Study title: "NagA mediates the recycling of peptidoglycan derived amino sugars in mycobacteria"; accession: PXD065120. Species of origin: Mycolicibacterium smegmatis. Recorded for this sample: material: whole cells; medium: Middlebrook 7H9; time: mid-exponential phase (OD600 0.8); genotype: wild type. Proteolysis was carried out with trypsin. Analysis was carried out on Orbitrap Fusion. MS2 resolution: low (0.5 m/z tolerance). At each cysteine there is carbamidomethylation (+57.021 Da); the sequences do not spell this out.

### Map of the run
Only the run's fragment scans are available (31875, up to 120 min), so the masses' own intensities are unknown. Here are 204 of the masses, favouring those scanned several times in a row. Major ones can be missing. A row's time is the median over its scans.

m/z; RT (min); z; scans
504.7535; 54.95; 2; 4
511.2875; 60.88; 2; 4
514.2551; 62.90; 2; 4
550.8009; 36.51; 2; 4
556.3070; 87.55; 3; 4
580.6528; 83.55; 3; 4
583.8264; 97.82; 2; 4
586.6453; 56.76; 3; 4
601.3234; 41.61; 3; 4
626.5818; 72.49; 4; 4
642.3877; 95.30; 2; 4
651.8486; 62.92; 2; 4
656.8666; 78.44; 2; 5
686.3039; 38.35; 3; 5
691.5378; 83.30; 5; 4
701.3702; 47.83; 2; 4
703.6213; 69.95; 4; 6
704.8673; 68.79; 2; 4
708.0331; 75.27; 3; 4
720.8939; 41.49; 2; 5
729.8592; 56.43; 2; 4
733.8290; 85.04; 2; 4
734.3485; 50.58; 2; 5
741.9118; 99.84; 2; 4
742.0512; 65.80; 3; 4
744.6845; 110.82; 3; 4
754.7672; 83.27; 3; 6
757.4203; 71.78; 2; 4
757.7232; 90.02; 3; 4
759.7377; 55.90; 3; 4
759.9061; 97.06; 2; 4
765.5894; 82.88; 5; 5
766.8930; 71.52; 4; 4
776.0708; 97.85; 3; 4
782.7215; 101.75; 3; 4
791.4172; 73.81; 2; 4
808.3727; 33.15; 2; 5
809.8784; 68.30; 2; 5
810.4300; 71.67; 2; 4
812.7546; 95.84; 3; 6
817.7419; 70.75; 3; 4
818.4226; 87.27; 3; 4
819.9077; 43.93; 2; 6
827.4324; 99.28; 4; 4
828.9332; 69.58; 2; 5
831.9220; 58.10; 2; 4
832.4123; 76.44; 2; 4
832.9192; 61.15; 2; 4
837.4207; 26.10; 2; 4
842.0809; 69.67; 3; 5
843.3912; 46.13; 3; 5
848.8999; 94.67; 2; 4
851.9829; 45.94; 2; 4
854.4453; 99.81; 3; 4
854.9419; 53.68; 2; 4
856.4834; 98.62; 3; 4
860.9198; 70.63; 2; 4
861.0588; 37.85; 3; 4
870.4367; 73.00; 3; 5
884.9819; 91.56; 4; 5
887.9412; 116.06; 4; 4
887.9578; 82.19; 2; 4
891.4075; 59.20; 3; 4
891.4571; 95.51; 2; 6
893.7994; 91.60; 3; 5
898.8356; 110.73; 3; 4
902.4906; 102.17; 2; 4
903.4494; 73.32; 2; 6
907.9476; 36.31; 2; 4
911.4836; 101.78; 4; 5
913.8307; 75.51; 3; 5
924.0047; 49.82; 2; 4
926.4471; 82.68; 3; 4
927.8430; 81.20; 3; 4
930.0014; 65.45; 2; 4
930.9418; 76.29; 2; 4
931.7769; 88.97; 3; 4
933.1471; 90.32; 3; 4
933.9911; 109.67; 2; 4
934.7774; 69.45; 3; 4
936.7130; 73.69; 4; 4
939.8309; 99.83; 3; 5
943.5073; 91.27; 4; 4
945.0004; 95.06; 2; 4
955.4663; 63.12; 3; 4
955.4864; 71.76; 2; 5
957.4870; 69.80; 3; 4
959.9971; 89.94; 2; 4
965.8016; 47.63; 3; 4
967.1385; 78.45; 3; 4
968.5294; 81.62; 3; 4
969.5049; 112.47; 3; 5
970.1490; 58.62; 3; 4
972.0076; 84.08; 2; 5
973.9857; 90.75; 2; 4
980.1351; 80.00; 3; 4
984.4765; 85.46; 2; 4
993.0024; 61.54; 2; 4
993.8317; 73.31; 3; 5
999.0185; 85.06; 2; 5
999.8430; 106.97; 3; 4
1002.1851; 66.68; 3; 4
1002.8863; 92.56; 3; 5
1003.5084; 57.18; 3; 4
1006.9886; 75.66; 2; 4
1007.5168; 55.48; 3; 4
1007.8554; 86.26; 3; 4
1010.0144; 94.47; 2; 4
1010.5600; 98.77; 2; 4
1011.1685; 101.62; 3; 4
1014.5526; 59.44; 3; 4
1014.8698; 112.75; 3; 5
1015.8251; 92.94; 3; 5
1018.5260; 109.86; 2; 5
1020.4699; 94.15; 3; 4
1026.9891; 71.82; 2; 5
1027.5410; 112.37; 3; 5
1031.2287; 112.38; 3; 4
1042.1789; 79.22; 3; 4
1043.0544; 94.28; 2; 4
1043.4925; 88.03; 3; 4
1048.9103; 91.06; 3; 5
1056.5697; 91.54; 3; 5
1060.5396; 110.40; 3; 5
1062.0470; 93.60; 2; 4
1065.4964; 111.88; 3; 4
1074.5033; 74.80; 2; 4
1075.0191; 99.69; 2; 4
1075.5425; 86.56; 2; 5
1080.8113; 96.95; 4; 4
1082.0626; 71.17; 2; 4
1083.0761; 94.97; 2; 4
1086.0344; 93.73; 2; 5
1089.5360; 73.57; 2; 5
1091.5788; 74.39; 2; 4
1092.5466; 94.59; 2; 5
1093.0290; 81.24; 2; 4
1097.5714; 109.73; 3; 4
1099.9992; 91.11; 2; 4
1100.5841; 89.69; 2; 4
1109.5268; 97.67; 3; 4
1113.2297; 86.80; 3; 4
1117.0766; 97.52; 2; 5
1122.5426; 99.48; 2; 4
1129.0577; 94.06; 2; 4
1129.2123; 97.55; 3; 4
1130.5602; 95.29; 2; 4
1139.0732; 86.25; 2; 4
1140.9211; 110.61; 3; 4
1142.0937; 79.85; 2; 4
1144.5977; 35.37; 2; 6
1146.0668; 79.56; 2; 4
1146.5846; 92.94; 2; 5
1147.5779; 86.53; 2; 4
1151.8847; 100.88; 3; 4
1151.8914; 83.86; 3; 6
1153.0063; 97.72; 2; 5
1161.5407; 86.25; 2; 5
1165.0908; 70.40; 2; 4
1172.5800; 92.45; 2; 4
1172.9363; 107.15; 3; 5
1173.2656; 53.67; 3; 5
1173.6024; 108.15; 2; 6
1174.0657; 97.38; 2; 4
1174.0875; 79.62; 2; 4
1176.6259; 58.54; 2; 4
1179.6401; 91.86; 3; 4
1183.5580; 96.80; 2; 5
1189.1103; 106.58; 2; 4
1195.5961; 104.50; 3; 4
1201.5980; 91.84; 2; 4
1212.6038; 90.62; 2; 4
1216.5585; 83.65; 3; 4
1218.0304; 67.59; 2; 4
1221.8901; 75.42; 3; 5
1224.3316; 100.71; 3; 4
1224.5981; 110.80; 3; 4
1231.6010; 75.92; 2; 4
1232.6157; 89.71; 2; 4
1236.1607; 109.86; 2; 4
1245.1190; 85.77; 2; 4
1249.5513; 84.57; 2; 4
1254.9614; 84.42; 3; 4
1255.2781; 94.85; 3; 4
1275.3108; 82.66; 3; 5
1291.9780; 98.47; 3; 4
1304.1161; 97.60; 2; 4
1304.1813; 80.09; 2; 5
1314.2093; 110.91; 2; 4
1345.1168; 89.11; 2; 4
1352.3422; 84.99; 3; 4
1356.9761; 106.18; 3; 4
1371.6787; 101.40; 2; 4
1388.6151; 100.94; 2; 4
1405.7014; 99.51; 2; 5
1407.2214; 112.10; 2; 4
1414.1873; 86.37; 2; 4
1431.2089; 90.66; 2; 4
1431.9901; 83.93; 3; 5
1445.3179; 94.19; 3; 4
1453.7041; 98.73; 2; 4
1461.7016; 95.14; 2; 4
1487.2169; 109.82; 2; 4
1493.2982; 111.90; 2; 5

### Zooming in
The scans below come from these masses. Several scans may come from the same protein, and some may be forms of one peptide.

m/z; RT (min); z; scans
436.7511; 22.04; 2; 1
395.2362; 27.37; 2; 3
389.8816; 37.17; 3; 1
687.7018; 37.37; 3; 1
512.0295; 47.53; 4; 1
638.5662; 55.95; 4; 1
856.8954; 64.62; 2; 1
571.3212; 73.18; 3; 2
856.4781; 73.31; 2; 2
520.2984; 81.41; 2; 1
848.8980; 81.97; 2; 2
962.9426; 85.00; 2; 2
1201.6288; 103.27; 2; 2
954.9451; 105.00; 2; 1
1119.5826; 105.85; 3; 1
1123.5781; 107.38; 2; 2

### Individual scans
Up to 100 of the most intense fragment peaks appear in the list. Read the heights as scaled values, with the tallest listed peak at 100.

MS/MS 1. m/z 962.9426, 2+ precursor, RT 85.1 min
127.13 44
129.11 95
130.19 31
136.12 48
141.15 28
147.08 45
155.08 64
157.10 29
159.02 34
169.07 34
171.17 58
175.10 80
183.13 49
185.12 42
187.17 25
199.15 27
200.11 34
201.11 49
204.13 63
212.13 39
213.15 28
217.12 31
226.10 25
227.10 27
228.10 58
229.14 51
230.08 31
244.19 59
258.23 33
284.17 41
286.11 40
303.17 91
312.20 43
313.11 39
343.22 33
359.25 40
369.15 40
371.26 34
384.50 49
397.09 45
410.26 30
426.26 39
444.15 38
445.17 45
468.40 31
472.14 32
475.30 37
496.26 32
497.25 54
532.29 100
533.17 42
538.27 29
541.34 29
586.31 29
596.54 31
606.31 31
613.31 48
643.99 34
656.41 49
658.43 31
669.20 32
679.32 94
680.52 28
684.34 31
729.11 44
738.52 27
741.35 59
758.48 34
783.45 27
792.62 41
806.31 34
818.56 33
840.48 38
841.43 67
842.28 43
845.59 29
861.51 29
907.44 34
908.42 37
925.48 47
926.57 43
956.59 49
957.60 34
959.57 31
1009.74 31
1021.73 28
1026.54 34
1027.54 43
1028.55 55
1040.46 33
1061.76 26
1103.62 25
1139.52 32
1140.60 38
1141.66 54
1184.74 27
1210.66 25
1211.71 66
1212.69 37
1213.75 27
Ion assignments:
m/z 127.13: a2
m/z 129.11: y1-H2O
m/z 147.08: y1
m/z 155.08: b2
m/z 187.17: y2-NH3
m/z 204.13: y2
m/z 286.11: b3
m/z 303.17: y3
m/z 343.22: b4
m/z 444.15: b5
m/z 475.30: y5
m/z 497.25: b6-H2O
m/z 532.29: y6
m/z 533.17: y6 isotope
m/z 679.32: y7
m/z 741.35: y14^2 or b8-NH3
m/z 907.44: y9
Potential peptides: {"GPMGTAQDM[+15.9949]LDLFGGDVGK": "firm, 99%"}

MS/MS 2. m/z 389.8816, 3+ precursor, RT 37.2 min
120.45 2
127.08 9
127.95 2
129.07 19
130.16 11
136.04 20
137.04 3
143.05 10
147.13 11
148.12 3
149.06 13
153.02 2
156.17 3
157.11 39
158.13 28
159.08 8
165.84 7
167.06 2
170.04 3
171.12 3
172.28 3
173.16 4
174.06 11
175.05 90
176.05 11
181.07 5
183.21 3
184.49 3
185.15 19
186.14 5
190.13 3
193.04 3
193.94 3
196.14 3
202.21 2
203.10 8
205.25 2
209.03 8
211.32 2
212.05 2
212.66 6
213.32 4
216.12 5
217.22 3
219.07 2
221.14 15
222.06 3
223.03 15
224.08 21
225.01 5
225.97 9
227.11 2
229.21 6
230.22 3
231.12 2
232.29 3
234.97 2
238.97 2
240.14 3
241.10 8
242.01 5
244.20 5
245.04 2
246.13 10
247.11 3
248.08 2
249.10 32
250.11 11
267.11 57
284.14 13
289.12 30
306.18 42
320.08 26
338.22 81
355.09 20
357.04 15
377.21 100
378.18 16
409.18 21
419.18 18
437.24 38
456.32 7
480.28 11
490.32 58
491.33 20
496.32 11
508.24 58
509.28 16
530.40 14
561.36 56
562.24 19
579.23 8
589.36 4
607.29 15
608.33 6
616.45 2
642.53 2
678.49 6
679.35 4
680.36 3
Ion assignments:
m/z 157.11: y1-H2O
m/z 175.05: y1
m/z 249.10: b2-H2O
m/z 267.11: b2
m/z 289.12: y2-NH3
m/z 306.18: y2
m/z 338.22: b3
m/z 377.21: y3
m/z 378.18: y3 isotope
m/z 419.18: b4-H2O
m/z 437.24: b4
m/z 490.32: y4
m/z 491.33: y4 isotope
m/z 508.24: b5
m/z 509.28: b5 isotope
m/z 561.36: y5
m/z 562.24: y5 isotope
m/z 607.29: b6
m/z 608.33: b6 isotope
Potential peptides: {"EHAVAVALAMR": "firm, 99%"}

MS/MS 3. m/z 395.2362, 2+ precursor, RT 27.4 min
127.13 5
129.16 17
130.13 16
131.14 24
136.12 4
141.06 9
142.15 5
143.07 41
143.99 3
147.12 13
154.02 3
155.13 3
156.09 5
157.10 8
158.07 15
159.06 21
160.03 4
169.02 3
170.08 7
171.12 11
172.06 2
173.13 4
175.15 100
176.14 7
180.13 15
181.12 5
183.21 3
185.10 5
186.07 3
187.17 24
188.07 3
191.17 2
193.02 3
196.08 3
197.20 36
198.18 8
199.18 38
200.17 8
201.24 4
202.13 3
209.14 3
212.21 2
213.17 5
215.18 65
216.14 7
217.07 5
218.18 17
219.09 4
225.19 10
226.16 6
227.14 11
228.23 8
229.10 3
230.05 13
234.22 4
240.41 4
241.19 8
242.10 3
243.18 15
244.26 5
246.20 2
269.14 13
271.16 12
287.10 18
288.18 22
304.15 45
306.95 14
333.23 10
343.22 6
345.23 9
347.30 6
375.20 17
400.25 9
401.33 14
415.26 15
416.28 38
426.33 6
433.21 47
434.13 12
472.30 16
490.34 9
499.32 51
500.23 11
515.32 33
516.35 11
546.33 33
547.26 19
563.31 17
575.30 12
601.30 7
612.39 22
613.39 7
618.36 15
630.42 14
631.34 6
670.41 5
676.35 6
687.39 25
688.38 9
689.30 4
Ion assignments:
m/z 158.07: y1-NH3
m/z 175.15: y1
m/z 199.18: a2
m/z 209.14: b2-H2O
m/z 227.14: b2
m/z 345.23: y3
m/z 416.28: y4
m/z 563.31: y5
m/z 676.35: y6
Potential peptides: {"ILM[+15.9949]AAVR": "firm, 99%"}

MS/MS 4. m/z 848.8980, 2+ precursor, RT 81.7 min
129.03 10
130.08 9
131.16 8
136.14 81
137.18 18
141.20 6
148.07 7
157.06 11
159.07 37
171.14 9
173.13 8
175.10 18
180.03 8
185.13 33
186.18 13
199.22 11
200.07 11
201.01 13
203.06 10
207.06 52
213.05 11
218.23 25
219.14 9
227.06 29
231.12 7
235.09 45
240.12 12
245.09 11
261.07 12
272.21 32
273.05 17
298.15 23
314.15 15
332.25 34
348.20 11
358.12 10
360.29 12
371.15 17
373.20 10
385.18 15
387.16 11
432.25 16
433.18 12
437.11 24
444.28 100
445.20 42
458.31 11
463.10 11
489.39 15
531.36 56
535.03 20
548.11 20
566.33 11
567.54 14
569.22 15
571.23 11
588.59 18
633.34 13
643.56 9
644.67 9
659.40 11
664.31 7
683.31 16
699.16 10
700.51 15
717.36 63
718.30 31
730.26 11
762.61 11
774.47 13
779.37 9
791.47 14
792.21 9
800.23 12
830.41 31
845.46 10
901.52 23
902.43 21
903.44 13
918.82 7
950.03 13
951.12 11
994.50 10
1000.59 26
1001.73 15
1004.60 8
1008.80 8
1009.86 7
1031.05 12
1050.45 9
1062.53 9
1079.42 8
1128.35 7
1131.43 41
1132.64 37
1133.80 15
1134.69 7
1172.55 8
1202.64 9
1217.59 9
Ion assignments:
m/z 159.07: imm. W
m/z 207.06: a2
m/z 218.23: y2
m/z 235.09: b2
m/z 437.11: b4
m/z 444.28: y4
m/z 445.20: y4 isotope
m/z 531.36: y5
m/z 566.33: b5 or y10^2
m/z 717.36: y6
m/z 718.30: y6 isotope
m/z 830.41: y7
m/z 901.52: y8
m/z 1000.59: y9
m/z 1001.73: y9 isotope
m/z 1131.43: y10
Potential peptides: {"YASDEMVAIWSPEAK": "firm, 99%"}

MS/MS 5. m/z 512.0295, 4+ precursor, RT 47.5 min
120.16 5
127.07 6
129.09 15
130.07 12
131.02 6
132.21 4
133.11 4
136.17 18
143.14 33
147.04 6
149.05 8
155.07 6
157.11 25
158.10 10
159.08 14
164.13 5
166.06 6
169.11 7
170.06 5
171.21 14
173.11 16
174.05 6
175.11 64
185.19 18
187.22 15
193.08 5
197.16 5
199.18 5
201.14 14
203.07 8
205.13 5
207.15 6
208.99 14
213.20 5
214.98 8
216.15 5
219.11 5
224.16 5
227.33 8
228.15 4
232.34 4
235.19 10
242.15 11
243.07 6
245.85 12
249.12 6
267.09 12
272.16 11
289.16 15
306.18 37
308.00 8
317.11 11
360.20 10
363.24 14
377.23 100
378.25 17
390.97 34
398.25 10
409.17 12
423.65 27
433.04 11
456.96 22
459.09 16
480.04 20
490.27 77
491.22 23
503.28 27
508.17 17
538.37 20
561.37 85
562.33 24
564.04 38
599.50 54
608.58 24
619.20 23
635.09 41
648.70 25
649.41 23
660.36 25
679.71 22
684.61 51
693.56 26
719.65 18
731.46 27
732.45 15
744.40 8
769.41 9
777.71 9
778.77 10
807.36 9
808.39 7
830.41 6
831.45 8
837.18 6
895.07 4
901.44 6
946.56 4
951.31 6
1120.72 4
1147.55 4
Compared with scan 2, this peptide measures about 877.47 Da heavier. Recurring here: scan 2's y1, y2, y3, y4 and y5.
Ion assignments:
m/z 157.11: y1-H2O
m/z 173.11: a2
m/z 175.11: y1
m/z 201.14: b2
m/z 205.13: b4^2
m/z 245.85: y4^2
m/z 272.16: b3
m/z 289.16: y2-NH3
m/z 306.18: y2
m/z 360.20: y3-NH3
m/z 377.23: y3
m/z 378.25: y3 isotope
m/z 409.17: b4
m/z 490.27: y4
m/z 491.22: y4 isotope
m/z 538.37: b5
m/z 561.37: y5
m/z 562.33: y5 isotope
m/z 564.04: b10-H2O^2
m/z 599.50: b11-H2O^2
m/z 608.58: b11^2
m/z 660.36: y6
m/z 684.61: b13-H2O^2
m/z 693.56: b13^2
m/z 731.46: y7
m/z 732.45: y7 isotope
m/z 769.41: b15-H2O^2
m/z 778.77: b15^2
m/z 830.41: y8
m/z 901.44: y9
Potential peptides: {"EAAHEVIKEHAVAVALAMR": "firm, 99%"}

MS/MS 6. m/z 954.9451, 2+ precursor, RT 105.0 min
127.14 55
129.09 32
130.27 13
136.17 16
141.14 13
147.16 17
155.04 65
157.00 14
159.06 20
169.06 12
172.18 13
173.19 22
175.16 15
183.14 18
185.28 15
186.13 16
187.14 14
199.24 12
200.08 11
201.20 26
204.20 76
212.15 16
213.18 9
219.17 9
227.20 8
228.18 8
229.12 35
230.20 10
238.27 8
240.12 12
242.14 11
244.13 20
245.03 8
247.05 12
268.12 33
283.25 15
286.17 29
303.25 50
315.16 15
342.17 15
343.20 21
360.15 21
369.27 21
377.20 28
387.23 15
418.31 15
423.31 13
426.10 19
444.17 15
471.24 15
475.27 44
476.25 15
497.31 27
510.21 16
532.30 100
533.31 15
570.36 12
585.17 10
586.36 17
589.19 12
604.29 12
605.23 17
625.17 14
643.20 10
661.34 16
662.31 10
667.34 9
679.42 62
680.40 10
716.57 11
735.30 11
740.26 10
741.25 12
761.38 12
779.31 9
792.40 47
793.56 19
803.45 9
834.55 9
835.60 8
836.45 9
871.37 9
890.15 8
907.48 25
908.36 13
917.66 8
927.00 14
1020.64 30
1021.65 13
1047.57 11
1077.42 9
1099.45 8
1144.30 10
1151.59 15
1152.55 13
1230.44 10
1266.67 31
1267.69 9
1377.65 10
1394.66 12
Against scan 1, the neutral mass is about 15.99 Da lighter. Recurring here: scan 1's b5, y1, y2, y3, y5, y6, y7 and y9.
Ion assignments:
m/z 127.14: a2
m/z 129.09: y1-H2O
m/z 147.16: y1
m/z 155.04: b2
m/z 186.13: y2-H2O
m/z 204.20: y2
m/z 268.12: b3-H2O
m/z 286.17: b3
m/z 303.25: y3
m/z 315.16: a4
m/z 343.20: b4
m/z 418.31: y4
m/z 444.17: b5
m/z 475.27: y5
m/z 476.25: y5 isotope
m/z 497.31: b6-H2O
m/z 532.30: y6
m/z 533.31: y6 isotope
m/z 643.20: b7
m/z 661.34: y7-H2O
m/z 679.42: y7
m/z 680.40: y7 isotope
m/z 740.26: b8-H2O
m/z 741.25: b8-NH3
m/z 792.40: y8
m/z 793.56: y8 isotope
m/z 871.37: b9-H2O
m/z 907.48: y9
m/z 908.36: y9 isotope
m/z 1020.64: y10
m/z 1021.65: y10 isotope
m/z 1099.45: b11-H2O
m/z 1151.59: y11
m/z 1152.55: y11 isotope
m/z 1266.67: y12
m/z 1267.69: y12 isotope
m/z 1377.65: b13
m/z 1394.66: y13
Potential peptides: {"GPMGTAQDMLDLFGGDVGK": "firm, 99%"}

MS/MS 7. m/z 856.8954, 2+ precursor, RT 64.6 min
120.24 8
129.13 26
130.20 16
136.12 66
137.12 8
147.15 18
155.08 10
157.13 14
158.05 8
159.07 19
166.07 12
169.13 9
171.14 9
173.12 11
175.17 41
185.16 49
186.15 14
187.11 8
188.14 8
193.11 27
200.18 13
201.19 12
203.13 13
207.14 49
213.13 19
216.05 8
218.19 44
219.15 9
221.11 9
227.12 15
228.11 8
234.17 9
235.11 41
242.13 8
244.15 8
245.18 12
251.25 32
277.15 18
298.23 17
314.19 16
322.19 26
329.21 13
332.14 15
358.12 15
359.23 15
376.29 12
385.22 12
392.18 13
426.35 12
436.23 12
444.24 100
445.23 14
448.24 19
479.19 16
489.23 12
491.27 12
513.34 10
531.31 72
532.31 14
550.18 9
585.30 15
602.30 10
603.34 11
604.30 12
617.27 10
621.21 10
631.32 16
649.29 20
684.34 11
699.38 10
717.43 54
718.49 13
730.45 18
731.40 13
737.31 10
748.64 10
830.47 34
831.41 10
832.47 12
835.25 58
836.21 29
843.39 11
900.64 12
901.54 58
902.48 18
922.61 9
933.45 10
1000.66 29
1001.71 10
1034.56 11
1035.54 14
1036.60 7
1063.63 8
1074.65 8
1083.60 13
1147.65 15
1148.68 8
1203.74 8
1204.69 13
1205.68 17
Compared with scan 4, this peptide measures about 15.99 Da heavier. Shared peaks include that scan's b2, y2, y4, y5, y6, y7, y8 and y9. Moved by the same mass: scan 4's y10 to 1147.65.
Ion assignments:
m/z 129.13: y1-H2O
m/z 147.15: y1
m/z 159.07: imm. W
m/z 200.18: y2-H2O
m/z 207.14: a2
m/z 218.19: y2
m/z 235.11: b2
m/z 322.19: b3
m/z 329.21: y3-H2O
m/z 444.24: y4
m/z 445.23: y4 isotope
m/z 513.34: y5-H2O
m/z 531.31: y5
m/z 532.31: y5 isotope
m/z 699.38: y6-H2O
m/z 717.43: y6
m/z 718.49: y6 isotope
m/z 830.47: y7
m/z 831.41: y7 isotope
m/z 901.54: y8
m/z 902.48: y8 isotope
m/z 1000.66: y9
m/z 1001.71: y9 isotope
m/z 1147.65: y10
m/z 1148.68: y10 isotope
Potential peptides: {"YASDEM[+15.9949]VAIWSPEAK": "firm, 99%"}

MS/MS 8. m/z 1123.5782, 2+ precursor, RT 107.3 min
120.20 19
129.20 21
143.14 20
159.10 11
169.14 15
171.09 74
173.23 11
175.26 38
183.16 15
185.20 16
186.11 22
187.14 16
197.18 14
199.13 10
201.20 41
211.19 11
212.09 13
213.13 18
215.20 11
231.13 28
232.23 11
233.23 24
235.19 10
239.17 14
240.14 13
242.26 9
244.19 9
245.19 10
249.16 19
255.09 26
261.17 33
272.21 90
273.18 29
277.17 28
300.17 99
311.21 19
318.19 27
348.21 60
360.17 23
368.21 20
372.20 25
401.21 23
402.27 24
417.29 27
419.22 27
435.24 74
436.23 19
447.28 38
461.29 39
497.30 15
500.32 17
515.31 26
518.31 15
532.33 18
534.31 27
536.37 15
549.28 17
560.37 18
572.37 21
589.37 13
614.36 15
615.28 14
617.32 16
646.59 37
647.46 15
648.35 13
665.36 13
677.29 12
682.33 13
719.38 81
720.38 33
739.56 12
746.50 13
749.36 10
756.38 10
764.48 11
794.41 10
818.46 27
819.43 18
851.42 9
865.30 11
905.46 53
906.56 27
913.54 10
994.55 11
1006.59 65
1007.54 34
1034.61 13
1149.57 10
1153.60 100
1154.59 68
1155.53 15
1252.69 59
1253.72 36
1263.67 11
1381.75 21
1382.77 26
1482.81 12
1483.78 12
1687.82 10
Ion assignments:
m/z 120.20: imm. F
m/z 143.14: a2
m/z 171.09: b2
m/z 175.26: y1
m/z 272.21: y2 or a3
m/z 300.17: b3
m/z 417.29: y3-H2O
m/z 419.22: a4
m/z 435.24: y3
m/z 436.23: y3 isotope
m/z 447.28: b4
m/z 532.33: a5
m/z 534.31: y4
m/z 560.37: b5
m/z 589.37: a6
m/z 617.32: b6
m/z 719.38: y6
m/z 720.38: y6 isotope
m/z 746.50: b7-H2O
m/z 764.48: b7
m/z 818.46: y7
m/z 819.43: y7 isotope
m/z 905.46: y8
m/z 906.56: y8 isotope
m/z 994.55: b9
m/z 1006.59: y9
m/z 1007.54: y9 isotope
m/z 1153.60: y10
m/z 1154.59: y10 isotope
m/z 1252.69: y11
m/z 1253.72: y11 isotope
m/z 1381.75: y12
m/z 1482.81: y13
m/z 1483.78: y13 isotope
Potential peptides: {"VAEFLGFTEVFTSVGQVYPR": "firm, 99%"}

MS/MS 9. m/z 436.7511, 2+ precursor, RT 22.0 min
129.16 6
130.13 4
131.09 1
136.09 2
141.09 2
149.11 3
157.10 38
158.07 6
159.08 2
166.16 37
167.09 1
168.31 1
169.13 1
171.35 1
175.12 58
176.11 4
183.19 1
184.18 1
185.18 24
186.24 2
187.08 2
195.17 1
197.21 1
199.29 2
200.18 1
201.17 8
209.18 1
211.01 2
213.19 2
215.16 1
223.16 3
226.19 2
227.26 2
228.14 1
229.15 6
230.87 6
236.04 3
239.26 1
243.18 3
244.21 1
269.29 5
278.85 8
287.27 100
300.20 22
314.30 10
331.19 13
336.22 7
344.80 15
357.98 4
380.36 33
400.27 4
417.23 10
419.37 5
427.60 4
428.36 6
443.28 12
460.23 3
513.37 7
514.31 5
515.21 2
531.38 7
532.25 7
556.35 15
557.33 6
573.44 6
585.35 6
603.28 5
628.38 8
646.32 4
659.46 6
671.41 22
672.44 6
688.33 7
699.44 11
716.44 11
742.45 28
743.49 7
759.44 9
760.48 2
Ion assignments:
m/z 157.10: a2 or y1-H2O
m/z 175.12: y1
m/z 185.18: b2
m/z 287.27: y4^2
m/z 300.20: b3
m/z 314.30: y2-NH3
m/z 331.19: y2
m/z 344.80: y5^2
m/z 380.36: y6^2
m/z 443.28: y3-NH3
m/z 460.23: y3
m/z 556.35: y4-NH3
m/z 557.33: y4-NH3 isotope
m/z 573.44: y4
m/z 671.41: y5-NH3
m/z 672.44: y5-NH3 isotope
m/z 688.33: y5
m/z 742.45: y6-NH3
m/z 743.49: y6-NH3 isotope
m/z 759.44: y6
m/z 760.48: y6 isotope
Potential peptides: {"LADLERR": "tentative, 50%", "IADLERR": "tentative, 50%"}

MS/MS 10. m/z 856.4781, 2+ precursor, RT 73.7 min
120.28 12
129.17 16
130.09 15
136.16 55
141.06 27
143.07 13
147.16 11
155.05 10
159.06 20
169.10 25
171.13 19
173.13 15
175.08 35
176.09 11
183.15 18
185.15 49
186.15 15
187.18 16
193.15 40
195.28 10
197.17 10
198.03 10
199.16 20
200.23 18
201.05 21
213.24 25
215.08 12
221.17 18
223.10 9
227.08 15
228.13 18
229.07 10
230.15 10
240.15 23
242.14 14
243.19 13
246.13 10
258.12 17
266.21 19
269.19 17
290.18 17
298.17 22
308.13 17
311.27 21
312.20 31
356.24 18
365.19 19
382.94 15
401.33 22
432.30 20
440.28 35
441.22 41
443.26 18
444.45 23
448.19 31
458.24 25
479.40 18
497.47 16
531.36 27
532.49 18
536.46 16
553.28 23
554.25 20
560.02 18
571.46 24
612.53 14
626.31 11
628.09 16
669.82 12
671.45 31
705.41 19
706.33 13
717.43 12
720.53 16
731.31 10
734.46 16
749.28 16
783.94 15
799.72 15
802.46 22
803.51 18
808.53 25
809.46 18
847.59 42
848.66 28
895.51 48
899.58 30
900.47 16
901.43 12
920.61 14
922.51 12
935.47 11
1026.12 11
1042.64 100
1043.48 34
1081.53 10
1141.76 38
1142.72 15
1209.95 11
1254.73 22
Ion assignments:
m/z 175.08: y1
m/z 199.16: b2-NH3
m/z 246.13: y2
m/z 311.27: b3-H2O
m/z 312.20: b3-NH3
m/z 440.28: b4-H2O
m/z 441.22: b4-NH3
m/z 444.45: y4
m/z 448.19: y9^2
m/z 458.24: b4
m/z 553.28: b5-H2O
m/z 571.46: b5 or y11^2
m/z 628.09: y12^2
m/z 671.45: y7
m/z 808.53: y8
m/z 847.59: precursor-H2O^2
m/z 895.51: y9
m/z 1042.64: y10
m/z 1043.48: y10 isotope
m/z 1081.53: b10-NH3
m/z 1141.76: y11
m/z 1142.72: y11 isotope
m/z 1254.73: y12
Potential peptides: {"QSLELVFSHGVAVVAR": "firm, 99%"}

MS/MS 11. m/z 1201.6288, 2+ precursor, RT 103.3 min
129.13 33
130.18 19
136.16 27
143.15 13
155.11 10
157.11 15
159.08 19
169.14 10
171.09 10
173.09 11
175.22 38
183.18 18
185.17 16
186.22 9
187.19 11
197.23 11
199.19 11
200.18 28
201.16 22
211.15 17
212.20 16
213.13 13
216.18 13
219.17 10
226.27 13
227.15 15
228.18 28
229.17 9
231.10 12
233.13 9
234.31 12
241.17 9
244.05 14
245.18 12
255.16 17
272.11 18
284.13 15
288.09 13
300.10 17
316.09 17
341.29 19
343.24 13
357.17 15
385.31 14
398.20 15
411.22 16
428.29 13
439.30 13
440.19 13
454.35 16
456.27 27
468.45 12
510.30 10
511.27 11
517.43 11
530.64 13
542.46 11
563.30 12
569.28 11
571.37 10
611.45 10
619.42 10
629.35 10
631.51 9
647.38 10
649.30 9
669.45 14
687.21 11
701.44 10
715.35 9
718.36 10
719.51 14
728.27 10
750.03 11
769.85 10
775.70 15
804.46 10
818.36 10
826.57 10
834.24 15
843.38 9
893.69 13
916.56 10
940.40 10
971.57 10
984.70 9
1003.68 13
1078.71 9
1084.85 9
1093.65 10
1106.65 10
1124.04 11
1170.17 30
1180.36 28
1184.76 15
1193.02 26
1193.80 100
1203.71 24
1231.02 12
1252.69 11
Against scan 8, the neutral mass is about 156.10 Da heavier. Shared peaks include that scan's y1, y6, y7 and y11. Shifted by that mass: that scan's b3 to 456.27 (b4 here).
Ion assignments:
m/z 129.13: a1
m/z 136.16: imm. Y
m/z 157.11: y1-H2O
m/z 175.22: y1
m/z 228.18: a2
m/z 255.16: y2-NH3
m/z 272.11: y2
m/z 428.29: a4
m/z 439.30: b4-NH3
m/z 456.27: b4
m/z 701.44: y6-H2O
m/z 719.51: y6
m/z 818.36: y7
m/z 1003.68: b9-H2O
m/z 1252.69: y11
Potential peptides: {"RVAEFLGFTEVFTSVGQVYPR": "good, 90%"}

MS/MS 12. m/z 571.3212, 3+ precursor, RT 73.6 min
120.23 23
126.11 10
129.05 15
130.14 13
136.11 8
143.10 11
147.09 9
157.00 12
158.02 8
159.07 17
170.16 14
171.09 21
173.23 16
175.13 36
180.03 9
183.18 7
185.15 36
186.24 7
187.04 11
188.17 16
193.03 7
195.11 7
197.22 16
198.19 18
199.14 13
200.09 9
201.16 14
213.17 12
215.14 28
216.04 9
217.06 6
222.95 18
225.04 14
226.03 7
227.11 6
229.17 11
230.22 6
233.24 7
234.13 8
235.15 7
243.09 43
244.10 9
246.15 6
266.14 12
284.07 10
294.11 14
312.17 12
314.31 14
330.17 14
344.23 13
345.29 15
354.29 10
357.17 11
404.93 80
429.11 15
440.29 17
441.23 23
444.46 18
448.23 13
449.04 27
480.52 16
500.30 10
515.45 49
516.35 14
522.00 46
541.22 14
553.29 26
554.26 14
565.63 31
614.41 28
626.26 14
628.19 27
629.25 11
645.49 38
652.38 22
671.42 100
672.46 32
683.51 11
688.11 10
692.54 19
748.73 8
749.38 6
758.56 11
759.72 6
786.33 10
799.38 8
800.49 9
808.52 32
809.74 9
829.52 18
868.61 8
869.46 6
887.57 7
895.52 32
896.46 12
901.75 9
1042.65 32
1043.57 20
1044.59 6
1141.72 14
The same neutral mass as scan 10, at another charge and at about the same time. Recurring here: that scan's y2, y7, y8, y9, y9^2, y10, y11 and y12^2.
Ion assignments:
m/z 120.23: imm. F
m/z 173.23: y3^2
m/z 175.13: y1
m/z 188.17: a2
m/z 229.17: y2-NH3
m/z 246.15: y2
m/z 312.17: b3-NH3
m/z 345.29: y3
m/z 404.93: y8^2
m/z 441.23: b4-NH3
m/z 448.23: y9^2
m/z 515.45: y5
m/z 516.35: y5 isotope
m/z 522.00: y10^2
m/z 553.29: b5-H2O
m/z 565.63: precursor-H2O^3
m/z 614.41: y6
m/z 628.19: y12^2
m/z 652.38: b6-H2O
m/z 671.42: y7
m/z 672.46: y7 isotope
m/z 692.54: y13^2
m/z 799.38: b7-H2O
m/z 808.52: y8
m/z 895.52: y9
m/z 896.46: y9 isotope
m/z 1042.65: y10
m/z 1043.57: y10 isotope
m/z 1141.72: y11
Potential peptides: {"QSLELVFSHGVAVVAR": "firm, 99%"}

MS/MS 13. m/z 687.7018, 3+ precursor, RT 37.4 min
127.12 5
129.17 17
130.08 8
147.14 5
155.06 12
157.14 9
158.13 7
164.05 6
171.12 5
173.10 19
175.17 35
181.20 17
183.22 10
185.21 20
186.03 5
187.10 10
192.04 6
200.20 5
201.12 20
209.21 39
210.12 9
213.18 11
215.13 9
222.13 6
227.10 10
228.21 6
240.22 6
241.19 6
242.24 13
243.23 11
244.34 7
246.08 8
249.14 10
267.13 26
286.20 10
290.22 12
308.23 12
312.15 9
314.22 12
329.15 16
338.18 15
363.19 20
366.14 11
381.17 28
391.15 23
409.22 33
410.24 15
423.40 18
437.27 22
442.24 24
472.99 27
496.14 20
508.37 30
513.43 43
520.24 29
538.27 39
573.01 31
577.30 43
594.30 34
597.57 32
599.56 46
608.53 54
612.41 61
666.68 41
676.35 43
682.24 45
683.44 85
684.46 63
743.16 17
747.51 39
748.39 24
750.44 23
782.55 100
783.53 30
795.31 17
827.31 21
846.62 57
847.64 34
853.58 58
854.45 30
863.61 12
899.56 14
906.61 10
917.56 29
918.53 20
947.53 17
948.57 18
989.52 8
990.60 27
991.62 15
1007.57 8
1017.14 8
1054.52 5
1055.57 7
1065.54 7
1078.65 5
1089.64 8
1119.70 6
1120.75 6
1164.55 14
Against scan 5, the neutral mass is about 15.99 Da heavier. The peaks in common include scan 5's b2, b4, b5, b11^2 and y1. Shifted by that mass: scan 5's y5 to 577.30, y6 to 676.35, y7 to 747.51, y8 to 846.62, y9 to 917.56.
Ion assignments:
m/z 157.14: y1-H2O
m/z 173.10: a2
m/z 175.17: y1
m/z 201.12: b2
m/z 409.22: b4
m/z 520.24: b5-H2O
m/z 538.27: b5
m/z 573.01: b10^2
m/z 577.30: y5
m/z 597.57: y16^3
m/z 608.53: b11^2
m/z 676.35: y6
m/z 743.16: b14^2
m/z 747.51: y7
m/z 748.39: y7 isotope
m/z 750.44: b7
m/z 827.31: y15^2
m/z 846.62: y8
m/z 847.64: y8 isotope
m/z 917.56: y9
m/z 918.53: y9 isotope
m/z 989.52: b9-H2O
m/z 1007.57: b9
m/z 1054.52: y10
Potential peptides: {"EAAHEVIKEHAVAVALAM[+15.9949]R": "firm, 99%"}

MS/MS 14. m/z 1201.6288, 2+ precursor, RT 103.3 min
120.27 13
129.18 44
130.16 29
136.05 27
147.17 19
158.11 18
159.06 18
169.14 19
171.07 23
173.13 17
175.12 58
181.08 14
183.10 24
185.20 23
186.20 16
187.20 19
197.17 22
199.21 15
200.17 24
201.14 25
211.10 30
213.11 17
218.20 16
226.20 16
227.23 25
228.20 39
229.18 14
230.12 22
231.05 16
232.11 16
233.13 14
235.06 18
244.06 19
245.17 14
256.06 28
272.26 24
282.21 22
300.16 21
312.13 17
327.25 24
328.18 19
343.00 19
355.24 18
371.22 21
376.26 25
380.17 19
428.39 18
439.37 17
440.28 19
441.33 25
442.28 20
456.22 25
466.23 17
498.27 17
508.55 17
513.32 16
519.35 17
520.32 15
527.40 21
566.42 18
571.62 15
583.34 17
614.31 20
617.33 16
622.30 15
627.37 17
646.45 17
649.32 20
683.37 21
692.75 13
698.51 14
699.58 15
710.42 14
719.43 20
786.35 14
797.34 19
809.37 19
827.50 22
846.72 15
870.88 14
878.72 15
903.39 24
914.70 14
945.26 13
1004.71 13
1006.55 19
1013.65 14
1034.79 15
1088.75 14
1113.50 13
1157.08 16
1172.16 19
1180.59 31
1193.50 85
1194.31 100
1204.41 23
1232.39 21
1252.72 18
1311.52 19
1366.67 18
The same precursor as scan 11 and at about the same time. Shared peaks include that scan's b4, y1, y2, y6 and y11.
Ion assignments:
m/z 129.18: a1
m/z 136.05: imm. Y
m/z 158.11: y1-NH3
m/z 175.12: y1
m/z 228.20: a2
m/z 256.06: b2
m/z 272.26: y2
m/z 327.25: b3
m/z 456.22: b4
m/z 719.43: y6
m/z 903.39: b8-NH3
m/z 1006.55: y9
m/z 1193.50: precursor-NH3^2
m/z 1252.72: y11
Potential peptides: {"RVAEFLGFTEVFTSVGQVYPR": "good, 90%"}

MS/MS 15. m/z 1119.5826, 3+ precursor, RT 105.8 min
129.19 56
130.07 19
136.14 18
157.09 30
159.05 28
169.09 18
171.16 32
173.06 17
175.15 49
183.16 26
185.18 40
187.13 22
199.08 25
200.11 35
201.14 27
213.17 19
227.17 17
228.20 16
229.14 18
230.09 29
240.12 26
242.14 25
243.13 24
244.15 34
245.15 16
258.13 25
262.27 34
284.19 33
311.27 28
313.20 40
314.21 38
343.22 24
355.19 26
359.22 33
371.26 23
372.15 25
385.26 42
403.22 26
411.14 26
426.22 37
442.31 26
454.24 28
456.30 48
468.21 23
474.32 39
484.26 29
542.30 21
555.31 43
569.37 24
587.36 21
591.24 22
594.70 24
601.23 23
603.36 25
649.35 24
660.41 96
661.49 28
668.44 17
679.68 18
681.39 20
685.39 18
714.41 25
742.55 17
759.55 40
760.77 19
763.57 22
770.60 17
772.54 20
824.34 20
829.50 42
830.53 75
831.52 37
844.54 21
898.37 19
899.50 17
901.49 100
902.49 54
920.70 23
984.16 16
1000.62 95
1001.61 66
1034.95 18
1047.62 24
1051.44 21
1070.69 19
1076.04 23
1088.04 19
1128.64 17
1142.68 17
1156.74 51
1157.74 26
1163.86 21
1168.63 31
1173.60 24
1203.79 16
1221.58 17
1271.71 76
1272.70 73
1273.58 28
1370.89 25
Ion assignments:
m/z 171.16: b2
m/z 175.15: y1
m/z 262.27: y2
m/z 284.19: b3
m/z 343.22: y3-H2O
m/z 456.30: y4-H2O or a5
m/z 474.32: y4
m/z 484.26: b5
m/z 555.31: b6
m/z 603.36: y5
m/z 660.41: y6
m/z 661.49: y6 isotope
m/z 668.44: b7
m/z 759.55: y7
m/z 830.53: y8
m/z 831.52: y8 isotope
m/z 901.49: y9
m/z 902.49: y9 isotope
m/z 1000.62: y10
m/z 1001.61: y10 isotope
m/z 1156.74: y12
m/z 1157.74: y12 isotope
m/z 1168.63: b11
m/z 1271.71: y13
m/z 1272.70: y13 isotope
m/z 1370.89: y14
Potential peptides: {"VALEAALEDKQAFTGAAGDQVDGVVAAVGELVSR": "firm, 99%"}

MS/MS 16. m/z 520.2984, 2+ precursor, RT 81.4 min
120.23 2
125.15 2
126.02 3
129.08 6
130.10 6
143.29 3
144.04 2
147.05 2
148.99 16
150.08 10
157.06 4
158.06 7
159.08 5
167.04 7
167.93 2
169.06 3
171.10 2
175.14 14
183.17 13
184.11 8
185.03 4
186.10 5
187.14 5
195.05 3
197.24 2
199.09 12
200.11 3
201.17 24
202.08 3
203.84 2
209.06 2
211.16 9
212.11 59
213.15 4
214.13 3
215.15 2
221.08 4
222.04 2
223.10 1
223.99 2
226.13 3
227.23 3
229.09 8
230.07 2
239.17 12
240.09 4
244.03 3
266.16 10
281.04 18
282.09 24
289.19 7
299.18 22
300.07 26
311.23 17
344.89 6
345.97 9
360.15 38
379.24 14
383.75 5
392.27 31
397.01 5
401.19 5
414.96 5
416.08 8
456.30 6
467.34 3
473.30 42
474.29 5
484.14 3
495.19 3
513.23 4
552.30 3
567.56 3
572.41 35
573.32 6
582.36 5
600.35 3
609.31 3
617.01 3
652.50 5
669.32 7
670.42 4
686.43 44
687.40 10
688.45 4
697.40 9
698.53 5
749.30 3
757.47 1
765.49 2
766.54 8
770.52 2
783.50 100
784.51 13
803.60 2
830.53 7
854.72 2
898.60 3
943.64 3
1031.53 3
Ion assignments:
m/z 175.14: y1
m/z 229.09: a2
m/z 239.17: b2-H2O
m/z 289.19: y2
m/z 360.15: y3
m/z 392.27: y7^2
m/z 456.30: y4-NH3
m/z 473.30: y4
m/z 474.29: y4 isotope
m/z 572.41: y5
m/z 573.32: y5 isotope
m/z 686.43: y6
m/z 687.40: y6 isotope
m/z 765.49: y7-H2O
m/z 766.54: y7-NH3
m/z 783.50: y7
m/z 784.51: y7 isotope
Potential peptides: {"[+42.0106]-TIPNVLANR": "firm, 99%"}

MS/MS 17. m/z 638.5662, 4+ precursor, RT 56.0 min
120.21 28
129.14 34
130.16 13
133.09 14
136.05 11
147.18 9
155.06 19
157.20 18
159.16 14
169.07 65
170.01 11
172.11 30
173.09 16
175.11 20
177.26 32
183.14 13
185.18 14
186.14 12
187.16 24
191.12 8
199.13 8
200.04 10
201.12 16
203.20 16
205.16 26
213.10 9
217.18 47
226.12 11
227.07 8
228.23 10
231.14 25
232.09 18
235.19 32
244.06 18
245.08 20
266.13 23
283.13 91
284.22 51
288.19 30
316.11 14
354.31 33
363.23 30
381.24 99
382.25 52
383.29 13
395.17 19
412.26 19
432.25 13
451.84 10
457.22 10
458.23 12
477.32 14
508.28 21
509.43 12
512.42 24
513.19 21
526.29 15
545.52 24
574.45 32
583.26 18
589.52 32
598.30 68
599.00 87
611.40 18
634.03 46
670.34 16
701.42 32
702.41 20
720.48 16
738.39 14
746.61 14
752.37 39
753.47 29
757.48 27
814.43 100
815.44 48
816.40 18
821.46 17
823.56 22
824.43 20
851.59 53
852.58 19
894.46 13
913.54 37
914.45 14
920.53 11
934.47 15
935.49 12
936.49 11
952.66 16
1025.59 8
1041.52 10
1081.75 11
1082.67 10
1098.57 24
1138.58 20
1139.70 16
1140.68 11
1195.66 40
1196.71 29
Ion assignments:
m/z 120.21: imm. F
m/z 129.14: y1-H2O
m/z 147.18: y1
m/z 191.12: y3^2
m/z 217.18: a2
m/z 284.22: y2
m/z 288.19: a3
m/z 316.11: b3
m/z 363.23: y3-H2O
m/z 381.24: y3
m/z 583.26: y5
m/z 598.30: y12^2
m/z 634.03: y13^2
m/z 670.34: y6
m/z 752.37: b7
m/z 757.48: y7
m/z 814.43: y8
m/z 815.44: y8 isotope
m/z 913.54: y9
m/z 914.45: y9 isotope
m/z 1041.52: y10
m/z 1098.57: y11
m/z 1138.58: b11
m/z 1139.70: b11 isotope
m/z 1195.66: y12
m/z 1196.71: y12 isotope
Potential peptides: {"LMAGHELVTEGFAPGQVGSSAMPHK": "firm, 99%"}

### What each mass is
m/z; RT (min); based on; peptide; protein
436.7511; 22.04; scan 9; LADLERR (I or L uncertain); purB
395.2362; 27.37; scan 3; ILM[+15.9949]AAVR; purB
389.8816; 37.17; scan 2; EHAVAVALAMR; purB
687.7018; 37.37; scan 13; EAAHEVIKEHAVAVALAM[+15.9949]R; purB
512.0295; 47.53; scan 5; EAAHEVIKEHAVAVALAMR; purB
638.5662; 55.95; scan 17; LMAGHELVTEGFAPGQVGSSAMPHK; purB
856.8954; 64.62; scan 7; YASDEM[+15.9949]VAIWSPEAK; purB
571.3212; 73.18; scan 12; QSLELVFSHGVAVVAR; purB
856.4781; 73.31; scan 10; QSLELVFSHGVAVVAR; purB
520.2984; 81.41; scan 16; [+42.0106]-TIPNVLANR; purB
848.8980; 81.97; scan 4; YASDEMVAIWSPEAK; purB
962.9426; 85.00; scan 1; GPMGTAQDM[+15.9949]LDLFGGDVGK; purB
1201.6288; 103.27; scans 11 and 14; RVAEFLGFTEVFTSVGQVYPR; purB
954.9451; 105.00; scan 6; GPMGTAQDMLDLFGGDVGK; purB
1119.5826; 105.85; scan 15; VALEAALEDKQAFTGAAGDQVDGVVAAVGELVSR; purB
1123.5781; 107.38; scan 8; VAEFLGFTEVFTSVGQVYPR; purB

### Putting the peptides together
- Scans 1, 2, 3, 4, 5, 6, 7, 8, 9, 10, 11, 12, 13, 14, 15, 16 and 17: 12 peptides of Adenylosuccinate lyase (purB, A0R4I6). These scans cover residues 4-27, 116-131, 190-235, 261-285, 375-381, 387-405 and 428-461 of its 474 residues.